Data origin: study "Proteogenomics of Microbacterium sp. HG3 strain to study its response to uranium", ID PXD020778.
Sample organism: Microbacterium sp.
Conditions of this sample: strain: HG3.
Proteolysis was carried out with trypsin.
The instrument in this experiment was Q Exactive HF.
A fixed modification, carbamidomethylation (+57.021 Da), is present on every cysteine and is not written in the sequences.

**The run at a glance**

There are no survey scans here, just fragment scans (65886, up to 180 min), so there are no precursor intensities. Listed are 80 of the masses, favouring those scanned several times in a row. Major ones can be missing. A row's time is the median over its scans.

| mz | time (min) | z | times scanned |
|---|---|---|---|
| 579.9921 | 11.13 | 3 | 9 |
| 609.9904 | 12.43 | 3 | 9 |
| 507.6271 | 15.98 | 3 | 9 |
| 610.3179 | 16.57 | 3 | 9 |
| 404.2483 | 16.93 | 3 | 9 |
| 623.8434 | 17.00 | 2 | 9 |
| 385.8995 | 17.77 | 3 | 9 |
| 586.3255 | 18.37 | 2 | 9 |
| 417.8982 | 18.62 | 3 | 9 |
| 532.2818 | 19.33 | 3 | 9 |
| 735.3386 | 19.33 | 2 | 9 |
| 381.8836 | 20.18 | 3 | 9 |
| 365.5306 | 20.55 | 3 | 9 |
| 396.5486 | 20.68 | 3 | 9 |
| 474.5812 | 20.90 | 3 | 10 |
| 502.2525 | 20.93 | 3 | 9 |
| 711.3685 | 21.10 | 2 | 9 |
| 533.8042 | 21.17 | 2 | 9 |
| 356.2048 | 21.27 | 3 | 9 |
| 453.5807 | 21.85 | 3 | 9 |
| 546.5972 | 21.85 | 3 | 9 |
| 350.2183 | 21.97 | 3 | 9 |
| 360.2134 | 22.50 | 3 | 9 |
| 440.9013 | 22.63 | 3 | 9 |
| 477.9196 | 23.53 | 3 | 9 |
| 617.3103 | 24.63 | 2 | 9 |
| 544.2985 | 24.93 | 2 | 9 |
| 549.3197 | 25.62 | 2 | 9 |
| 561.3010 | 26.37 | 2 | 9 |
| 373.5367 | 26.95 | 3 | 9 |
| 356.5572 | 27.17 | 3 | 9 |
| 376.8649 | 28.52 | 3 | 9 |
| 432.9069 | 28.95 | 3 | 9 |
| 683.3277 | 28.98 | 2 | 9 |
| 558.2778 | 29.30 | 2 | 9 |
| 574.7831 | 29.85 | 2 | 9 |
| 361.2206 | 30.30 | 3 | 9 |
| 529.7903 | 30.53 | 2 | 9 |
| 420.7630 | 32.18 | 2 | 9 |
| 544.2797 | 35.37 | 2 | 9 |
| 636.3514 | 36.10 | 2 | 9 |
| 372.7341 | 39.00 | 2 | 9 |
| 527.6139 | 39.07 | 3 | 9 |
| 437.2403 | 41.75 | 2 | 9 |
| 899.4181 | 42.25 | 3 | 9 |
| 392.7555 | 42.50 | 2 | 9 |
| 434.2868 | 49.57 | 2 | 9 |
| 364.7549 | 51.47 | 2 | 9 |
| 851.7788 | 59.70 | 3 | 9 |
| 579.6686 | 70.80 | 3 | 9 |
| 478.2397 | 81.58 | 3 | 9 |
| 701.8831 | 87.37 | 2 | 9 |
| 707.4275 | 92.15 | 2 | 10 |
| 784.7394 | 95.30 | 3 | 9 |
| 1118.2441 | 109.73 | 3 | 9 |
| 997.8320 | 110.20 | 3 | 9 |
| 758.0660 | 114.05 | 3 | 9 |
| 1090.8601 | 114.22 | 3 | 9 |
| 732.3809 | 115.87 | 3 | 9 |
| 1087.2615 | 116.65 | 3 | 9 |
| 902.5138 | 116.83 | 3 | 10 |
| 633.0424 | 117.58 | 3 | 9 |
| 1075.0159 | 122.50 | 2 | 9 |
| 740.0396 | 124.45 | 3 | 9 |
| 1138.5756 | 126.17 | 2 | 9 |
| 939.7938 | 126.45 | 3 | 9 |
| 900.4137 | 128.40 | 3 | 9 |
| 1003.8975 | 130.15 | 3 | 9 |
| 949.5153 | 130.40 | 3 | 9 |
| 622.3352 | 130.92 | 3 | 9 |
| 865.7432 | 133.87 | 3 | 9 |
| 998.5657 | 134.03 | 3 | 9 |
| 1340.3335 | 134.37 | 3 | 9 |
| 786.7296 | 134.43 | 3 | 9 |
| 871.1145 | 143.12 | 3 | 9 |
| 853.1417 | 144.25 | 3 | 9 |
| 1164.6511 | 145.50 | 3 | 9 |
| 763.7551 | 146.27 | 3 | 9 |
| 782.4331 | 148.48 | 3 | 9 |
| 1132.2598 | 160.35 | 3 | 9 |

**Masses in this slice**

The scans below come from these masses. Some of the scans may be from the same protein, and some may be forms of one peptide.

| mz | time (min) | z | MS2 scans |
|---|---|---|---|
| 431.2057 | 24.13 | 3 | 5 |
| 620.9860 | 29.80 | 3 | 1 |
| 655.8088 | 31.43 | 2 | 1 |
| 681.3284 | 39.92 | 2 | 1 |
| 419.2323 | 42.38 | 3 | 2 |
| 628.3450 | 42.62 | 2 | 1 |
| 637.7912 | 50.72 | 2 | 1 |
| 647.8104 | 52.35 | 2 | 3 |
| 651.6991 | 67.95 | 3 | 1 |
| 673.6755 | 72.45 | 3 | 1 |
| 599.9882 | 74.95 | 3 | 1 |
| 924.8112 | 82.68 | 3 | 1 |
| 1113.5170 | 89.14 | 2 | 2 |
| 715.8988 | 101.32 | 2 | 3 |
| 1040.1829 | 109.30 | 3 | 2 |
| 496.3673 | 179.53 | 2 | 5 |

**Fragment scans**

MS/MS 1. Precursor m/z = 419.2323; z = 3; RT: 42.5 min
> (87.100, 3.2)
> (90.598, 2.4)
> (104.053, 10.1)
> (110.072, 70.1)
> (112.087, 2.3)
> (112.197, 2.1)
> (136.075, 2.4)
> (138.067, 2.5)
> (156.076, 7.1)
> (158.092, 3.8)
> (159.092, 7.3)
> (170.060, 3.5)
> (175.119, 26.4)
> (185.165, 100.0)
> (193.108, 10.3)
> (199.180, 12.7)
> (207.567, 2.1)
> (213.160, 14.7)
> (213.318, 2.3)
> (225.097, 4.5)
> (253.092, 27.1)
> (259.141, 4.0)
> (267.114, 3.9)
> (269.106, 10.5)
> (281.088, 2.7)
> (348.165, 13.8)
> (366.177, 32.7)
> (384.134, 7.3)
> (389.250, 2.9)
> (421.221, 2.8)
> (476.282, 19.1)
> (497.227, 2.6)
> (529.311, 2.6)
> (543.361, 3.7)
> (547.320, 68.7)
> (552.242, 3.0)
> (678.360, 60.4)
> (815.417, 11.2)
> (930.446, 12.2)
ID: VILDHMASLTR
Confidence: very high, 99%
Source protein: ABC transporter ATP-binding protein (MLI01_17740, A0A4Y4B7W5, Microbacterium maritypicum)
Peak identities: y1 +R (175.119), y3 +LT (389.250), y4 +S (476.282), y5 +A (547.320), y6 +M (678.360), y7 +H (815.417), y8 +D (930.446), b2 +VI (213.160), y1-NH3 (158.092), y2-NH3 (259.141), y5-H2O (529.311), a2 (185.165), int DH-CO (225.097), int DH (253.092), int HM (269.106), int LDH (366.177), int DHM (384.134), immonium M (104.053), immonium H (110.072), immonium R-NH3 (112.087)

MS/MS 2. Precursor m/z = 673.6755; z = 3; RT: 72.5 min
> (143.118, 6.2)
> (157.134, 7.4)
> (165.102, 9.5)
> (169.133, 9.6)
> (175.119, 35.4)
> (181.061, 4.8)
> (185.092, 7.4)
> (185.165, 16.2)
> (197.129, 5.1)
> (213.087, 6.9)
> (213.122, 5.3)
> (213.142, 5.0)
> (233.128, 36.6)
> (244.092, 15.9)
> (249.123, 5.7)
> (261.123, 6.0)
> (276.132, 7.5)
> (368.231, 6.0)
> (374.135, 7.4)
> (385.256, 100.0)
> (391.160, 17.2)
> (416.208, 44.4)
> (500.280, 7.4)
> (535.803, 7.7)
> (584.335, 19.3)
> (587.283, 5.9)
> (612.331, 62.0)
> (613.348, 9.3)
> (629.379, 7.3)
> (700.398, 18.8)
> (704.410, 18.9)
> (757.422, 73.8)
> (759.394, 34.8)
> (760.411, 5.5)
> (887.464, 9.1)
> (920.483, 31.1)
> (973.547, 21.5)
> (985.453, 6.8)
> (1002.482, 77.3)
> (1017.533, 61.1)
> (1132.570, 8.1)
ID: RMQPVFQDPYGSLDPLR
Confidence: very high, 99%
Source protein: ABC transporter ATP-binding protein (MLI01_17740, A0A4Y4B7W5, Microbacterium maritypicum)
Peak identities: y1 +R (175.119), y3 +PL (385.256), y4 +D (500.280), y6 +SL (700.398), y7 +G (757.422), y8 +Y (920.483), y9 +P (1017.533), y10 +D (1132.570), b3 +RMQ (416.208), b5 +PV (612.331), b6 +F (759.394), b7 +Q (887.464), b8 +D (1002.482), y3-NH3 (368.231), b8-NH3 (985.453), a5 (584.335), int PV-CO (169.133), int DP-CO (185.092), int PV (197.129), int DP (213.087), int PY-CO (233.128), int QD (244.092), int PY (261.123), int FQ (276.132), int FQD (391.160), int PVFQD (587.283)

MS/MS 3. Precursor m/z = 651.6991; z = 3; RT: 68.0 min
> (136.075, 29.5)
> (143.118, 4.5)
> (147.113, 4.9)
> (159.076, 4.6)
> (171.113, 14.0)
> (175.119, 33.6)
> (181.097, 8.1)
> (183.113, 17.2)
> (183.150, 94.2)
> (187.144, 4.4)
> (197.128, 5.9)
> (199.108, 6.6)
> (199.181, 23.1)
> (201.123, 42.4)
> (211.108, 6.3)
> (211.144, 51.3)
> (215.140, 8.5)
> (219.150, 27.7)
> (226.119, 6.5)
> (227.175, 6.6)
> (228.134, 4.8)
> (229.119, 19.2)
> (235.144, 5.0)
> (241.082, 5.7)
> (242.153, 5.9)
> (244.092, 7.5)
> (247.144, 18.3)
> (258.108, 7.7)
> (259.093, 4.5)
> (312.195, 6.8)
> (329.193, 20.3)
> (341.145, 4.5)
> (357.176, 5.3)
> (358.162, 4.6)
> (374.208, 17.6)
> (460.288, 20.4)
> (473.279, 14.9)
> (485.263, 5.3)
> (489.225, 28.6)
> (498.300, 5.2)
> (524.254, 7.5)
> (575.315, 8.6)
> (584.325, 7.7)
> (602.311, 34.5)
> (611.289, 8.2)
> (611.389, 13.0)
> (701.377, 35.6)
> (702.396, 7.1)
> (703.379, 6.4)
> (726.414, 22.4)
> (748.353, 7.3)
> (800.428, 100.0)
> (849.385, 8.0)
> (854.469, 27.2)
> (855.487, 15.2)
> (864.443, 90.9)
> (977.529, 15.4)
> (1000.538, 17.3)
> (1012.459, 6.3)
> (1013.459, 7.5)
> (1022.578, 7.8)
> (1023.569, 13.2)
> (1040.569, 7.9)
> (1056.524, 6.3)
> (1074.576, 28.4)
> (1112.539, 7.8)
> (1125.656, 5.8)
ID: VRELLDQVSLPQDLATR
Confidence: very high, 99%
Source protein: ABC transporter ATP-binding protein (MLI01_17740, A0A4Y4B7W5, Microbacterium maritypicum)
Peak identities: y1 +R (175.119), y4 +LAT (460.288), y5 +D (575.315), y6 +Q (703.379), y7 +P (800.428), y9 +SL (1000.538), b4 (498.300), b5 +L (611.389), b6 +D (726.414), b7 +Q (854.469), b9 +VS (1040.569), y3-H2O (329.193), b9-H2O (1022.578), int PQD (341.145), int LDQ (357.176)

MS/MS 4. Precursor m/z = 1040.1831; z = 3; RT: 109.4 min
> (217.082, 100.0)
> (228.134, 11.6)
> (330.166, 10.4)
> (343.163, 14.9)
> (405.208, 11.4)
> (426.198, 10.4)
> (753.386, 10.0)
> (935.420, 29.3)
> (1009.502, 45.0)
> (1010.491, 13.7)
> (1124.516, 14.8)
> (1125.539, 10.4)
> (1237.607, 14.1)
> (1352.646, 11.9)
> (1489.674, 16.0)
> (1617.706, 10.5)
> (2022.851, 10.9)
ID: SELGGLDVLVLNAGYQHDIDGFASLETER
Confidence: high, 90%
Peak identities: y3 +TER (405.208), y9 (1009.502), y10 +D (1124.516), y11 +I (1237.607), y12 +D (1352.646), y13 +H (1489.674), b2 +SE (217.082), b3 +L (330.166), b5-H2O (426.198), b8-H2O (753.386), int LN (228.134), int GGLD (343.163)

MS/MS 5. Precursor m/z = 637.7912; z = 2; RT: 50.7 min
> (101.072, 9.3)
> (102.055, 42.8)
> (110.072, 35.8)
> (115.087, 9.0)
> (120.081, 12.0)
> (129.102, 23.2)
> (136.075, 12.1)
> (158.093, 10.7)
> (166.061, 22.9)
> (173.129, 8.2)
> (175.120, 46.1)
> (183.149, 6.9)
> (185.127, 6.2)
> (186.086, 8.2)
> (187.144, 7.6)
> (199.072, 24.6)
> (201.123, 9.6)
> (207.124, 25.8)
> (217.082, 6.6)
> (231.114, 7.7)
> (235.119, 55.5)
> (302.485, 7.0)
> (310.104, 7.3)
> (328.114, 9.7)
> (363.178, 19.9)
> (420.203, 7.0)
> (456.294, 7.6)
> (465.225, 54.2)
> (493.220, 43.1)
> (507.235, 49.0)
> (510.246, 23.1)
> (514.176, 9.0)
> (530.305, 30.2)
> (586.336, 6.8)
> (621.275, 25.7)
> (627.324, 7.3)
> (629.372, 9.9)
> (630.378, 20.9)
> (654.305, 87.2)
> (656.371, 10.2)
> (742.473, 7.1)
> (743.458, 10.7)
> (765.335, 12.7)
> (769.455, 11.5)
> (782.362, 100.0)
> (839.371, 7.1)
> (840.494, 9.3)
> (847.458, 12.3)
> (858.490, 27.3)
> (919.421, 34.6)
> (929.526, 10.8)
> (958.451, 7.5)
ID: (pyro)-QFPHQFSGGMR
Confidence: very high, 99%
Source protein: ABC transporter ATP-binding protein (MLI01_17740, A0A4Y4B7W5, Microbacterium maritypicum)
Peak identities: y1 +R (175.120), y3 +GM (363.178), y4 +G (420.203), y5 +S (507.235), y6 +F (654.305), y7 +Q (782.362), y8 +H (919.421), b4 (493.220), b5 +Q (621.275), y1-NH3 (158.093), y7-NH3 (765.335), a2 (231.114), a4 (465.225), int PH-CO (207.124), int PH (235.119), int FPHQ (510.246), immonium Q (101.072), immonium H (110.072), immonium F (120.081)

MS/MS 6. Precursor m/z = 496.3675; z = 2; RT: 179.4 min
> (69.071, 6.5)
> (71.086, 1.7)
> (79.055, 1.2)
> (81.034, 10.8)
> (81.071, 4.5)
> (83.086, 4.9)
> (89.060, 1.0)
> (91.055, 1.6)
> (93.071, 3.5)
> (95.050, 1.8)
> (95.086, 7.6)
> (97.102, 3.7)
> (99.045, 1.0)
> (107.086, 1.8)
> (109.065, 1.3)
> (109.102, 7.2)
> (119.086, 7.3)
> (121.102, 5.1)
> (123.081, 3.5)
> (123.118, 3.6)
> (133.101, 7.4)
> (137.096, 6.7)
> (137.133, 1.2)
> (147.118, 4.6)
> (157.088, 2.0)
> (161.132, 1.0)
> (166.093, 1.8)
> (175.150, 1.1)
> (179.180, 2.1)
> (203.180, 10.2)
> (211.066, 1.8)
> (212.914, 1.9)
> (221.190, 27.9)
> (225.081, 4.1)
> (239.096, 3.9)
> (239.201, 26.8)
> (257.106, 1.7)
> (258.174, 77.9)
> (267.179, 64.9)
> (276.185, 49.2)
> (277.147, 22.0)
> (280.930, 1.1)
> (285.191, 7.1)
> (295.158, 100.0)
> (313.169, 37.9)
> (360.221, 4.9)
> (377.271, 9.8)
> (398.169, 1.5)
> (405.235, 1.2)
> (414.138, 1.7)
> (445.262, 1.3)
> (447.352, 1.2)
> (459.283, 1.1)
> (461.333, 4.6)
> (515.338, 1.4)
ID: no peptide assigned

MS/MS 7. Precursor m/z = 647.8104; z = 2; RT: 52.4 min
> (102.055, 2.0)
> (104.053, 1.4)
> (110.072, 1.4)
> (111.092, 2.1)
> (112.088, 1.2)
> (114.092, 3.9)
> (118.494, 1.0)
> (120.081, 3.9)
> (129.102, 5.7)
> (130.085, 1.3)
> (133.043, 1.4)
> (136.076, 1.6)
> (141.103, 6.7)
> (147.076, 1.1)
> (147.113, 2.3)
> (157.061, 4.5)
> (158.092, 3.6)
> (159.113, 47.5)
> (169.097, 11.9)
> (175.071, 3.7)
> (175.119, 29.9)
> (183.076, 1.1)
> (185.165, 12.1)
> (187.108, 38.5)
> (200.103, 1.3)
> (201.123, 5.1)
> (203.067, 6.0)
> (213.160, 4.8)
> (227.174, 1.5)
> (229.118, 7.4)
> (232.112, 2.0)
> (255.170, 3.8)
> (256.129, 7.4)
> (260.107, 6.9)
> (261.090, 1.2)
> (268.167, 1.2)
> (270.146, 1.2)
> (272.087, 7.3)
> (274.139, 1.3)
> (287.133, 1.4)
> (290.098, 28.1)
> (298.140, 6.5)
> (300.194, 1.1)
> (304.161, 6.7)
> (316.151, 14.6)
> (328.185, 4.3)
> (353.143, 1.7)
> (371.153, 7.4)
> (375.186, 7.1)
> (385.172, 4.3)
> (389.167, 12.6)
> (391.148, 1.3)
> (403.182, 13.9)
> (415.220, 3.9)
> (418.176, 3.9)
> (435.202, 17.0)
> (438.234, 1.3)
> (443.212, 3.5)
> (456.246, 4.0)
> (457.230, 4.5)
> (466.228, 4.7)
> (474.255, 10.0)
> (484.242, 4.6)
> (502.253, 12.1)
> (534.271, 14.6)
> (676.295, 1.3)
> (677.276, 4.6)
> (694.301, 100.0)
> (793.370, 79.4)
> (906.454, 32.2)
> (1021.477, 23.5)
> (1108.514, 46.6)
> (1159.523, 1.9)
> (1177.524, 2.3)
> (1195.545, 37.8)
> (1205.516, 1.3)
ID: VSSDLVCVMER
Confidence: very high, 99%
Source protein: ABC transporter ATP-binding protein (MLI01_17740, A0A4Y4B7W5, Microbacterium maritypicum)
Peak identities: y1 +R (175.119), y2 +E (304.161), y3 +M (435.202), y4 +V (534.271), y5 +C (694.301), y6 +V (793.370), y7 +L (906.454), y8 +D (1021.477), y9 +S (1108.514), y10 +S (1195.545), b2 +VS (187.108), b3 +S (274.139), b4 +D (389.167), b5 +L (502.253), y1-NH3 (158.092), y2-NH3 (287.133), y3-NH3 (418.176), y5-H2O (676.295), y5-NH3 (677.276), y10-H2O (1177.524), b2-H2O (169.097), b3-H2O (256.129), b4-H2O (371.153), b5-H2O (484.242), a2 (159.113), a5 (474.255), int SS-CO (147.076), int SS-H2O (157.061), int SS (175.071), int LV-CO (185.165), int DL-CO (201.123), int SD (203.067), int LV (213.160), int DL (229.118), int VC-CO (232.112), int VC (260.107), int ME (261.090), int SSD-H2O (272.087), int SSD (290.098), int SDL-H2O (298.140), int SDL (316.151), int DLV (328.185), int CVM (391.148), int SSDL (403.182), int SDLV (415.220), immonium E (102.055), immonium M (104.053), immonium R-NH3 (112.088), immonium C(cam) (133.043)

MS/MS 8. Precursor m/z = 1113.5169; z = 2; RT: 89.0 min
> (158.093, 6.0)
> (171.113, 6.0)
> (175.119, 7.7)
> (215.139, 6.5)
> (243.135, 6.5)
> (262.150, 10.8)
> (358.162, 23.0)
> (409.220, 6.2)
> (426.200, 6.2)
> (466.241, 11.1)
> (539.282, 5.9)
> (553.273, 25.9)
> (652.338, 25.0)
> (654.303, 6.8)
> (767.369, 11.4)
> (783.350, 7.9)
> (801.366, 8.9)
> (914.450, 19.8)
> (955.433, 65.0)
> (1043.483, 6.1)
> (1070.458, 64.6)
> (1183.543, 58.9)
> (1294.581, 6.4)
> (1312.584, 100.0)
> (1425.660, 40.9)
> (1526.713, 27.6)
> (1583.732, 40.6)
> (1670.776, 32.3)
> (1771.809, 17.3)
ID: LEDPTSGTIEIDGMDVSGFSR
Confidence: very high, 99%
Source protein: ABC transporter ATP-binding protein (MLI01_17740, A0A4Y4B7W5, Microbacterium maritypicum)
Peak identities: y1 +R (175.119), y2 +S (262.150), y3 +F (409.220), y4 +G (466.241), y5 +S (553.273), y6 +V (652.338), y7 +D (767.369), y9 +GM (955.433), y10 +D (1070.458), y11 +I (1183.543), y12 +E (1312.584), y13 +I (1425.660), y14 +T (1526.713), y15 +G (1583.732), y16 +S (1670.776), y17 +T (1771.809), b2 +LE (243.135), b3 +D (358.162), b8 (801.366), b9 +I (914.450), b10 +E (1043.483), y1-NH3 (158.093), y12-H2O (1294.581), b8-H2O (783.350), a2 (215.139)

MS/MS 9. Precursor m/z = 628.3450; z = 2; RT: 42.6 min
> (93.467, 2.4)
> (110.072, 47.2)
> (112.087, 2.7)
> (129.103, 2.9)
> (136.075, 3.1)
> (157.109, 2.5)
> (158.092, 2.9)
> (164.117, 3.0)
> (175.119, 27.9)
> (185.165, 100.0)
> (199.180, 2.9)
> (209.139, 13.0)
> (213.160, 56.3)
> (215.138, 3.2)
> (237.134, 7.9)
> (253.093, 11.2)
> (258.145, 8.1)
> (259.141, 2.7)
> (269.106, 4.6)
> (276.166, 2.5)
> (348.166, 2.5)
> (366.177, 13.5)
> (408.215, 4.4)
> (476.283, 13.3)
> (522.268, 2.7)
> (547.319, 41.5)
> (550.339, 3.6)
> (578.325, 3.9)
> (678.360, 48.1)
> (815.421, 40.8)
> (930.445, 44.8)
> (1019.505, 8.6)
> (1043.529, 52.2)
The same neutral mass as scan 1, in a different charge state and at about the same time. The peaks in common include that scan's b2, y1, y4, y5, y6, y7 and y8.
ID: VILDHMASLTR
Confidence: very high, 99%
Source protein: ABC transporter ATP-binding protein (MLI01_17740, A0A4Y4B7W5, Microbacterium maritypicum)
Peak identities: y1 +R (175.119), y2 +T (276.166), y4 +SL (476.283), y5 +A (547.319), y6 +M (678.360), y7 +H (815.421), y7^2 (408.215), y8 +D (930.445), y9 +L (1043.529), y9^2 (522.268), b2 +VI (213.160), b5 +LDH (578.325), y1-H2O (157.109), y1-NH3 (158.092), y2-NH3 (259.141), a2 (185.165), int LT (215.138), int DH (253.093), int HM (269.106), int LDH (366.177), immonium H (110.072), immonium R-NH3 (112.087)

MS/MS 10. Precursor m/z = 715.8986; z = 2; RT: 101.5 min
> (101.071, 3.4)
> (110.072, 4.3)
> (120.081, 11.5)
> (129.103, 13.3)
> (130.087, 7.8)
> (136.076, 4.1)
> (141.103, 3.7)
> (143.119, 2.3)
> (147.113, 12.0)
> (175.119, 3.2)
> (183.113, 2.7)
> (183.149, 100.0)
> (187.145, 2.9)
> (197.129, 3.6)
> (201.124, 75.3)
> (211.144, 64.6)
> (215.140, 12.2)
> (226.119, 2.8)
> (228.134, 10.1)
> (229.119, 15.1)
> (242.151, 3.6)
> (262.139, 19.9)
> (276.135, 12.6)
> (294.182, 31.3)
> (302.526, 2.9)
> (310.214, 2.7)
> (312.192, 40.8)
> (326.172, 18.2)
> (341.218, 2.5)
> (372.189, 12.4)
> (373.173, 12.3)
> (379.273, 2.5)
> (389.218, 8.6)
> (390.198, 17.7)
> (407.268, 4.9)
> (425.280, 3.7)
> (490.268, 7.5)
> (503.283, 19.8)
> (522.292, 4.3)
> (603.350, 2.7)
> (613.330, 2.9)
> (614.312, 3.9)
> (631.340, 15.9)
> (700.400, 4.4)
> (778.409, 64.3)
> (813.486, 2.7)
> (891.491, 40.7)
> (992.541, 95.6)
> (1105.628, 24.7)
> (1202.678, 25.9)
ID: DLPLTIFQIQDK
Confidence: very high, 99%
Peak identities: y1 +K (147.113), y2 +D (262.139), y3 +Q (390.198), y4 +I (503.283), y5 +Q (631.340), y6 +F (778.409), y7 +I (891.491), y8 +T (992.541), y9 +L (1105.628), y10 +P (1202.678), b2 +DL (229.119), b3 +P (326.172), y1-H2O (129.103), y1-NH3 (130.087), y3-H2O (372.189), y3-NH3 (373.173), y5-H2O (613.330), y5-NH3 (614.312), b5-H2O (522.292), a2 (201.124), int LP-CO (183.149), int LT-CO (187.145), int LT-H2O (197.129), int LP (211.144), int LT (215.140), int QI (242.151), int FQ (276.135), int PLT-H2O (294.182), int PLT (312.192), int IFQ (389.218), int TIFQ (490.268), int PLTIFQ (700.400), immonium Q (101.071), immonium F (120.081)

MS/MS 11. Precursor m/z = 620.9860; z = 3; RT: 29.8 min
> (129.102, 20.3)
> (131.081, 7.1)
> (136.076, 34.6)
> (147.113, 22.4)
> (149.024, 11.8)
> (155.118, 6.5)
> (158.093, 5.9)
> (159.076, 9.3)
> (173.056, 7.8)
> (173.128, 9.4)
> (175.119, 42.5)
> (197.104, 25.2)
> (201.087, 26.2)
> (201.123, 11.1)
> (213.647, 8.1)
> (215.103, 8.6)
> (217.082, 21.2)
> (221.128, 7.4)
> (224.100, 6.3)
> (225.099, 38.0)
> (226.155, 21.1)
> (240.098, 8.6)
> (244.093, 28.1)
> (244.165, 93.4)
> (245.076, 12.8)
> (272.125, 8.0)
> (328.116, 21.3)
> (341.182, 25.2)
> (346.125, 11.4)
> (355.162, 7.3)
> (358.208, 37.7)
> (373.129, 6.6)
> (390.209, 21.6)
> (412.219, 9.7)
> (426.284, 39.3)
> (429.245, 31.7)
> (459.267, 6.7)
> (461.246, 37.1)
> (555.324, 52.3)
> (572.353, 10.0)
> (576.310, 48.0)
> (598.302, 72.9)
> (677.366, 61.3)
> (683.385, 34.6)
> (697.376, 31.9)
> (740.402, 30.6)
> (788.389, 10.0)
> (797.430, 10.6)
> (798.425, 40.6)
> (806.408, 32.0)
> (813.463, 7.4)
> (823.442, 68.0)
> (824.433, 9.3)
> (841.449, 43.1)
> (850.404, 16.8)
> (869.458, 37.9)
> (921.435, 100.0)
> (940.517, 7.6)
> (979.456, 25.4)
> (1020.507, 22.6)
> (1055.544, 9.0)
ID: GRIVEQGTVDETFANPK
Confidence: very high, 99%
Source protein: ABC transporter ATP-binding protein (MLI01_17740, A0A4Y4B7W5, Microbacterium maritypicum)
Peak identities: y1 +K (147.113), y2 +P (244.165), y3 +N (358.208), y4 +A (429.245), y5 +F (576.310), y6 +T (677.366), y7 +E (806.408), y8 +D (921.435), y9 +V (1020.507), b4 (426.284), b4^2 (213.647), b5 +E (555.324), b6 +Q (683.385), b7 +G (740.402), b8 +T (841.449), b9 +V (940.517), b10 +D (1055.544), y1-H2O (129.102), y2-H2O (226.155), y3-NH3 (341.182), y4-NH3 (412.219), y7-H2O (788.389), b2-NH3 (197.104), b8-H2O (823.442), b8-NH3 (824.433), int GT-CO (131.081), int GT (159.076), int TV-CO (173.128), int TV (201.123), int VD (215.103), int DE-CO (217.082), int DE (245.076), int DET-H2O (328.116), int DET (346.125)

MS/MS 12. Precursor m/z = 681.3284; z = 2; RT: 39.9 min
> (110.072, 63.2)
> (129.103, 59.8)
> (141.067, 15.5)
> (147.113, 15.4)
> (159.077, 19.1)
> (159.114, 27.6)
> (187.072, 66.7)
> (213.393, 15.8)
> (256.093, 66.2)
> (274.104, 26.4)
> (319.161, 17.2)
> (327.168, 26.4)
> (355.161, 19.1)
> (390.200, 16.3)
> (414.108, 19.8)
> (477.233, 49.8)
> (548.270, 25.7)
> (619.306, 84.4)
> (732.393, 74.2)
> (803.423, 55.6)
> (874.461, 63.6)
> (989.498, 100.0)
ID: ADSVDAALAASAGDK
Confidence: very high, 99%
Peak identities: y1 +K (147.113), y3 +GD (319.161), y4 +A (390.200), y5 +S (477.233), y6 +A (548.270), y7 +A (619.306), y8 +L (732.393), y9 +A (803.423), y10 +A (874.461), y11 +D (989.498), b2 +AD (187.072), b3 +S (274.104), y1-H2O (129.103), b3-H2O (256.093), b4-H2O (355.161), a2 (159.077)

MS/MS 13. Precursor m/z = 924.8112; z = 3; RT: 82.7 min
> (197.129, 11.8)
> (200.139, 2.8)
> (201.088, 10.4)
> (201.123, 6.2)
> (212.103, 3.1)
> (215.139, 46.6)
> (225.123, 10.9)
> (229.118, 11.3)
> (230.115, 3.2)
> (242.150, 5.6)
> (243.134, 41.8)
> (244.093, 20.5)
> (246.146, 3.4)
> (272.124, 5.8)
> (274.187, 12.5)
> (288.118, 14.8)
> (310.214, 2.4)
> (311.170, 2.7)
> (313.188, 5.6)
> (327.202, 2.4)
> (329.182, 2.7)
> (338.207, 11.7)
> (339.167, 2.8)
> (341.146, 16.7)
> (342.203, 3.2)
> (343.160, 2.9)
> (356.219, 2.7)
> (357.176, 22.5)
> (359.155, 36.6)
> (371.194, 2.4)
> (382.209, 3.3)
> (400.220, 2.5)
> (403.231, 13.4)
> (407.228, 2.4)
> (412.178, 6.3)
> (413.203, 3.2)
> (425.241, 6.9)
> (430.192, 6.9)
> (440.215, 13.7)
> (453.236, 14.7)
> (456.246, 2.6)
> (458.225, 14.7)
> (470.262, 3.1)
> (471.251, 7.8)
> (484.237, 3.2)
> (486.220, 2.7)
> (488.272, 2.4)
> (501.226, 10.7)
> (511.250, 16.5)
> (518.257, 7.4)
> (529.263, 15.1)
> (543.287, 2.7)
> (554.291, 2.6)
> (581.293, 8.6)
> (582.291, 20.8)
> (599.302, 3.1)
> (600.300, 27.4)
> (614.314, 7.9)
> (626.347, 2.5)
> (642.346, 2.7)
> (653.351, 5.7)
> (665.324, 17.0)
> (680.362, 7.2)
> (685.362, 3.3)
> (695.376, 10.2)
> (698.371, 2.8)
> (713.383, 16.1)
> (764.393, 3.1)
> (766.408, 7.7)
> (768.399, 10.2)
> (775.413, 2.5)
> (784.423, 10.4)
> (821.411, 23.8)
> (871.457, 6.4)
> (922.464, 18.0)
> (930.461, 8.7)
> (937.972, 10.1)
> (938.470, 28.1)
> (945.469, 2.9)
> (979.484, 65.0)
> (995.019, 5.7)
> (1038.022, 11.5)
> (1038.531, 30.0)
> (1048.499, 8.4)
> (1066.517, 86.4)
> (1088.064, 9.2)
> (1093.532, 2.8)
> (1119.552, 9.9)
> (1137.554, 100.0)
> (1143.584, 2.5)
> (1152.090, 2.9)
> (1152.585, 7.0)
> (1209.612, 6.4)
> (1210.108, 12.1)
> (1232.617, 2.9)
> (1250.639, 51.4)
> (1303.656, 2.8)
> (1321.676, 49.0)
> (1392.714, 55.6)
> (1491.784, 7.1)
ID: ELLDQVSLPQDLATRYPSELSGGQR
Confidence: high, 90%
Source protein: ABC transporter ATP-binding protein (MLI01_17740, A0A4Y4B7W5, Microbacterium maritypicum)
Peak identities: y9 (930.461), y10 +Y (1093.532), y17^2 (937.972), y19^2 +SL (1038.022), b2 +EL (243.134), b3 +L (356.219), b5 +DQ (599.302), b6 +V (698.371), b2-H2O (225.123), b3-H2O (338.207), b4-H2O (453.236), b5-H2O (581.293), b6-H2O (680.362), a2 (215.139)
Likely co-fragmented peptide: SAEAVAALASGTGVFDEVR, 2+, precursor 925.47. Ions: y2 (274.187), b3 (288.118), b4 (359.155), y3 (403.231), b5 (458.225), y4 (518.257), b6 (529.263), b7 (600.300), y5 (665.324), b8 (713.383), y6 (764.393), b9 (784.423), y7 (821.411), y8 (922.464), y9 (979.484), y10 (1066.517), y11 (1137.554), y12 (1250.639), y13 (1321.676), y14 (1392.714), y15 (1491.784)

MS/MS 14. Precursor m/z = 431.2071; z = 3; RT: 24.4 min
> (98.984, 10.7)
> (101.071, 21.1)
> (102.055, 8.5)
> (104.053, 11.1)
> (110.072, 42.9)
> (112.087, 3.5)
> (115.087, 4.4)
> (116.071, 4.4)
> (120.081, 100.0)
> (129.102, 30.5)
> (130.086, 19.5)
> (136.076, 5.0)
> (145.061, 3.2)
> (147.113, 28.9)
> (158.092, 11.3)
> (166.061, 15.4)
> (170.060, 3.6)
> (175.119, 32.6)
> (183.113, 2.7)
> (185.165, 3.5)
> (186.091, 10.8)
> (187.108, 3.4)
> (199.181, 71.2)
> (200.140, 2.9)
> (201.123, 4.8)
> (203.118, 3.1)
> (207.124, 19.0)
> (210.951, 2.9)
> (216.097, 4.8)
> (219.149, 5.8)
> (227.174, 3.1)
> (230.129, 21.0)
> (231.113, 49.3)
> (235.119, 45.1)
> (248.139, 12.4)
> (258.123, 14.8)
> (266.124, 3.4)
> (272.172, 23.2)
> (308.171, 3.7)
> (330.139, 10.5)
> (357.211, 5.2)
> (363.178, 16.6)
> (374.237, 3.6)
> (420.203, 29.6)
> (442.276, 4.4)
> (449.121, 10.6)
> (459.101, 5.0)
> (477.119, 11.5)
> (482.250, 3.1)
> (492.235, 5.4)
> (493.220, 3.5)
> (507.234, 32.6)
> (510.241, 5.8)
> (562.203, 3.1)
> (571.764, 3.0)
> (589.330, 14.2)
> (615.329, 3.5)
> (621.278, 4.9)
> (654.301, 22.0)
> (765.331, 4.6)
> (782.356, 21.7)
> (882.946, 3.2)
Compared with scan 5, this peptide measures about 17.03 Da heavier. Shared peaks include scan 5's y1, y3, y4, y5, y6 and y7. Moved by the same mass: scan 5's b4 to 510.241.
ID: QFPHQFSGGMR
Confidence: very high, 99%
Source protein: ABC transporter ATP-binding protein (MLI01_17740, A0A4Y4B7W5, Microbacterium maritypicum)
Peak identities: y1 +R (175.119), y3 +GM (363.178), y4 +G (420.203), y5 +S (507.234), y6 +F (654.301), y7 +Q (782.356), b4 (510.241), y1-NH3 (158.092), y7-NH3 (765.331), b2-H2O (258.123), b4-H2O (492.235), b4-NH3 (493.220), b5-NH3 (621.278), a1 (101.071), a2 (248.139), a4 (482.250), int SG (145.061), int PH-CO (207.124), int PH (235.119), int HQ (266.124), immonium M (104.053), immonium H (110.072), immonium R-NH3 (112.087), immonium F (120.081)

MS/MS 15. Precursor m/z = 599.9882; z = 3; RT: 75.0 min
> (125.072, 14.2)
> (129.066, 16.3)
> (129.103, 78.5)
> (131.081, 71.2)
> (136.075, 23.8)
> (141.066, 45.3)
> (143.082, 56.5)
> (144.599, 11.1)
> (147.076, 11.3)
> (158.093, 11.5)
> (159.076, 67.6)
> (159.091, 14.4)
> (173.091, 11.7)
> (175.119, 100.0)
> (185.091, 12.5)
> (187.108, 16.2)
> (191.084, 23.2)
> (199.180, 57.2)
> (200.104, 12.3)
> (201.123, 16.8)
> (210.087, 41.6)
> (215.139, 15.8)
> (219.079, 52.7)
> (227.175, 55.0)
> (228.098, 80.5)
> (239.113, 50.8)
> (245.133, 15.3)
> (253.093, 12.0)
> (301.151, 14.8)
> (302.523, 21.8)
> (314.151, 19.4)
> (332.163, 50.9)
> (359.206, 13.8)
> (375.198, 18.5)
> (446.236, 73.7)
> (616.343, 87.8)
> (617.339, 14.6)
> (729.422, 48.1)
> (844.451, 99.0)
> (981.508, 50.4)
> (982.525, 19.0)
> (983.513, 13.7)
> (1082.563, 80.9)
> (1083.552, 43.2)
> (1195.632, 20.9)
ID: GTSMLLITHDLGLAAER
Confidence: very high, 99%
Source protein: ABC transporter ATP-binding protein (MLI01_17740, A0A4Y4B7W5, Microbacterium maritypicum)
Peak identities: y1 +R (175.119), y3 +AE (375.198), y4 +A (446.236), y6 +GL (616.343), y7 +L (729.422), y8 +D (844.451), y9 +H (981.508), y10 +T (1082.563), y11 +I (1195.632), b2 +GT (159.076), y1-NH3 (158.093), b2-H2O (141.066), b3-H2O (228.098), a2 (131.081), int AA (143.082), int SM-CO (191.084), int LL-CO (199.180), int IT (215.139), int SM (219.079), int LL (227.175), int TH (239.113), int ML (245.133), int HD (253.093), int SML-H2O (314.151), int SML (332.163)

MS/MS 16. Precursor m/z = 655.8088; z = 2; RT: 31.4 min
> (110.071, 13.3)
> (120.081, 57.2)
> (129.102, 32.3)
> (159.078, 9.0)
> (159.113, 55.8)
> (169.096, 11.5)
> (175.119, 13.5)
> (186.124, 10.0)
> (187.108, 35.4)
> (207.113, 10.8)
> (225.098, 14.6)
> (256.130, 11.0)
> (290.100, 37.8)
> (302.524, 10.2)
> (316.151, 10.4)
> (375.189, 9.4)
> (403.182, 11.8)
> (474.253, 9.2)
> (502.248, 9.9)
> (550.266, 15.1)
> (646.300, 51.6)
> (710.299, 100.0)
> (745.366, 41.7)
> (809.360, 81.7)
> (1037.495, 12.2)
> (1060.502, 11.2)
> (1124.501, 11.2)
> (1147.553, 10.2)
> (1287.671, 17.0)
Relative to scan 7, this peptide measures about 16.00 Da heavier. The peaks in common include scan 7's b2, b5 and y1. Shifted by that mass: that scan's y4 to 550.266, y5 to 710.299, y6 to 809.360, y8 to 1037.495, y9 to 1124.501.
ID: VSSDLVCVM(ox)ER
Confidence: very high, 99%
Source protein: ABC transporter ATP-binding protein (MLI01_17740, A0A4Y4B7W5, Microbacterium maritypicum)
Peak identities: y1 +R (175.119), y4 +VM(ox)E (550.266), y5 +C (710.299), y6 +V (809.360), y8 +DL (1037.495), y9 +S (1124.501), b2 +VS (187.108), b5 +SDL (502.248), y5-CH4SO (646.300), y6-CH4SO (745.366), b2-H2O (169.096), b3-H2O (256.130), a2 (159.113), a5 (474.253), int SSD (290.100), int SDL (316.151), int SSDL (403.182)

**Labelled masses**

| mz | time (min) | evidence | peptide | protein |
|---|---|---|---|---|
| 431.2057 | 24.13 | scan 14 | QFPHQFSGGMR | ABC transporter ATP-binding protein (A0A4Y4B7W5) |
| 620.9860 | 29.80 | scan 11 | GRIVEQGTVDETFANPK | ABC transporter ATP-binding protein (A0A4Y4B7W5) |
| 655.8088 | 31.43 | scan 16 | VSSDLVCVM(ox)ER | ABC transporter ATP-binding protein (A0A4Y4B7W5) |
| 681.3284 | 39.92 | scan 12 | ADSVDAALAASAGDK | - |
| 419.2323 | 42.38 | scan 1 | VILDHMASLTR | ABC transporter ATP-binding protein (A0A4Y4B7W5) |
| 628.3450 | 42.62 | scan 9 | VILDHMASLTR | ABC transporter ATP-binding protein (A0A4Y4B7W5) |
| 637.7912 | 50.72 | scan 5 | (pyro)-QFPHQFSGGMR | ABC transporter ATP-binding protein (A0A4Y4B7W5) |
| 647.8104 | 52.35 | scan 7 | VSSDLVCVMER | ABC transporter ATP-binding protein (A0A4Y4B7W5) |
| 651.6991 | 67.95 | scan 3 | VRELLDQVSLPQDLATR | ABC transporter ATP-binding protein (A0A4Y4B7W5) |
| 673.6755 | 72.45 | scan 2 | RMQPVFQDPYGSLDPLR | ABC transporter ATP-binding protein (A0A4Y4B7W5) |
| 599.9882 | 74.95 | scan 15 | GTSMLLITHDLGLAAER | ABC transporter ATP-binding protein (A0A4Y4B7W5) |
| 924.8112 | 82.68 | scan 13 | ELLDQVSLPQDLATRYPSELSGGQR | ABC transporter ATP-binding protein (A0A4Y4B7W5) |
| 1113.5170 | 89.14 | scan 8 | LEDPTSGTIEIDGMDVSGFSR | ABC transporter ATP-binding protein (A0A4Y4B7W5) |
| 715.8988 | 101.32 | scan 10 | DLPLTIFQIQDK | - |
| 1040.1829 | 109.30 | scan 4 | SELGGLDVLVLNAGYQHDIDGFASLETER | - |
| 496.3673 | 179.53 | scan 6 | no label | - |

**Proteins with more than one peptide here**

- Scans 1, 2, 3, 5, 7, 8, 9, 11, 13, 14, 15 and 16: 9 peptides of ABC transporter ATP-binding protein (MLI01_17740, A0A4Y4B7W5, Microbacterium maritypicum). These scans cover residues 155-165, 197-207, 210-226, 350-370, 379-395, 420-446 and 506-533 of its 554 residues.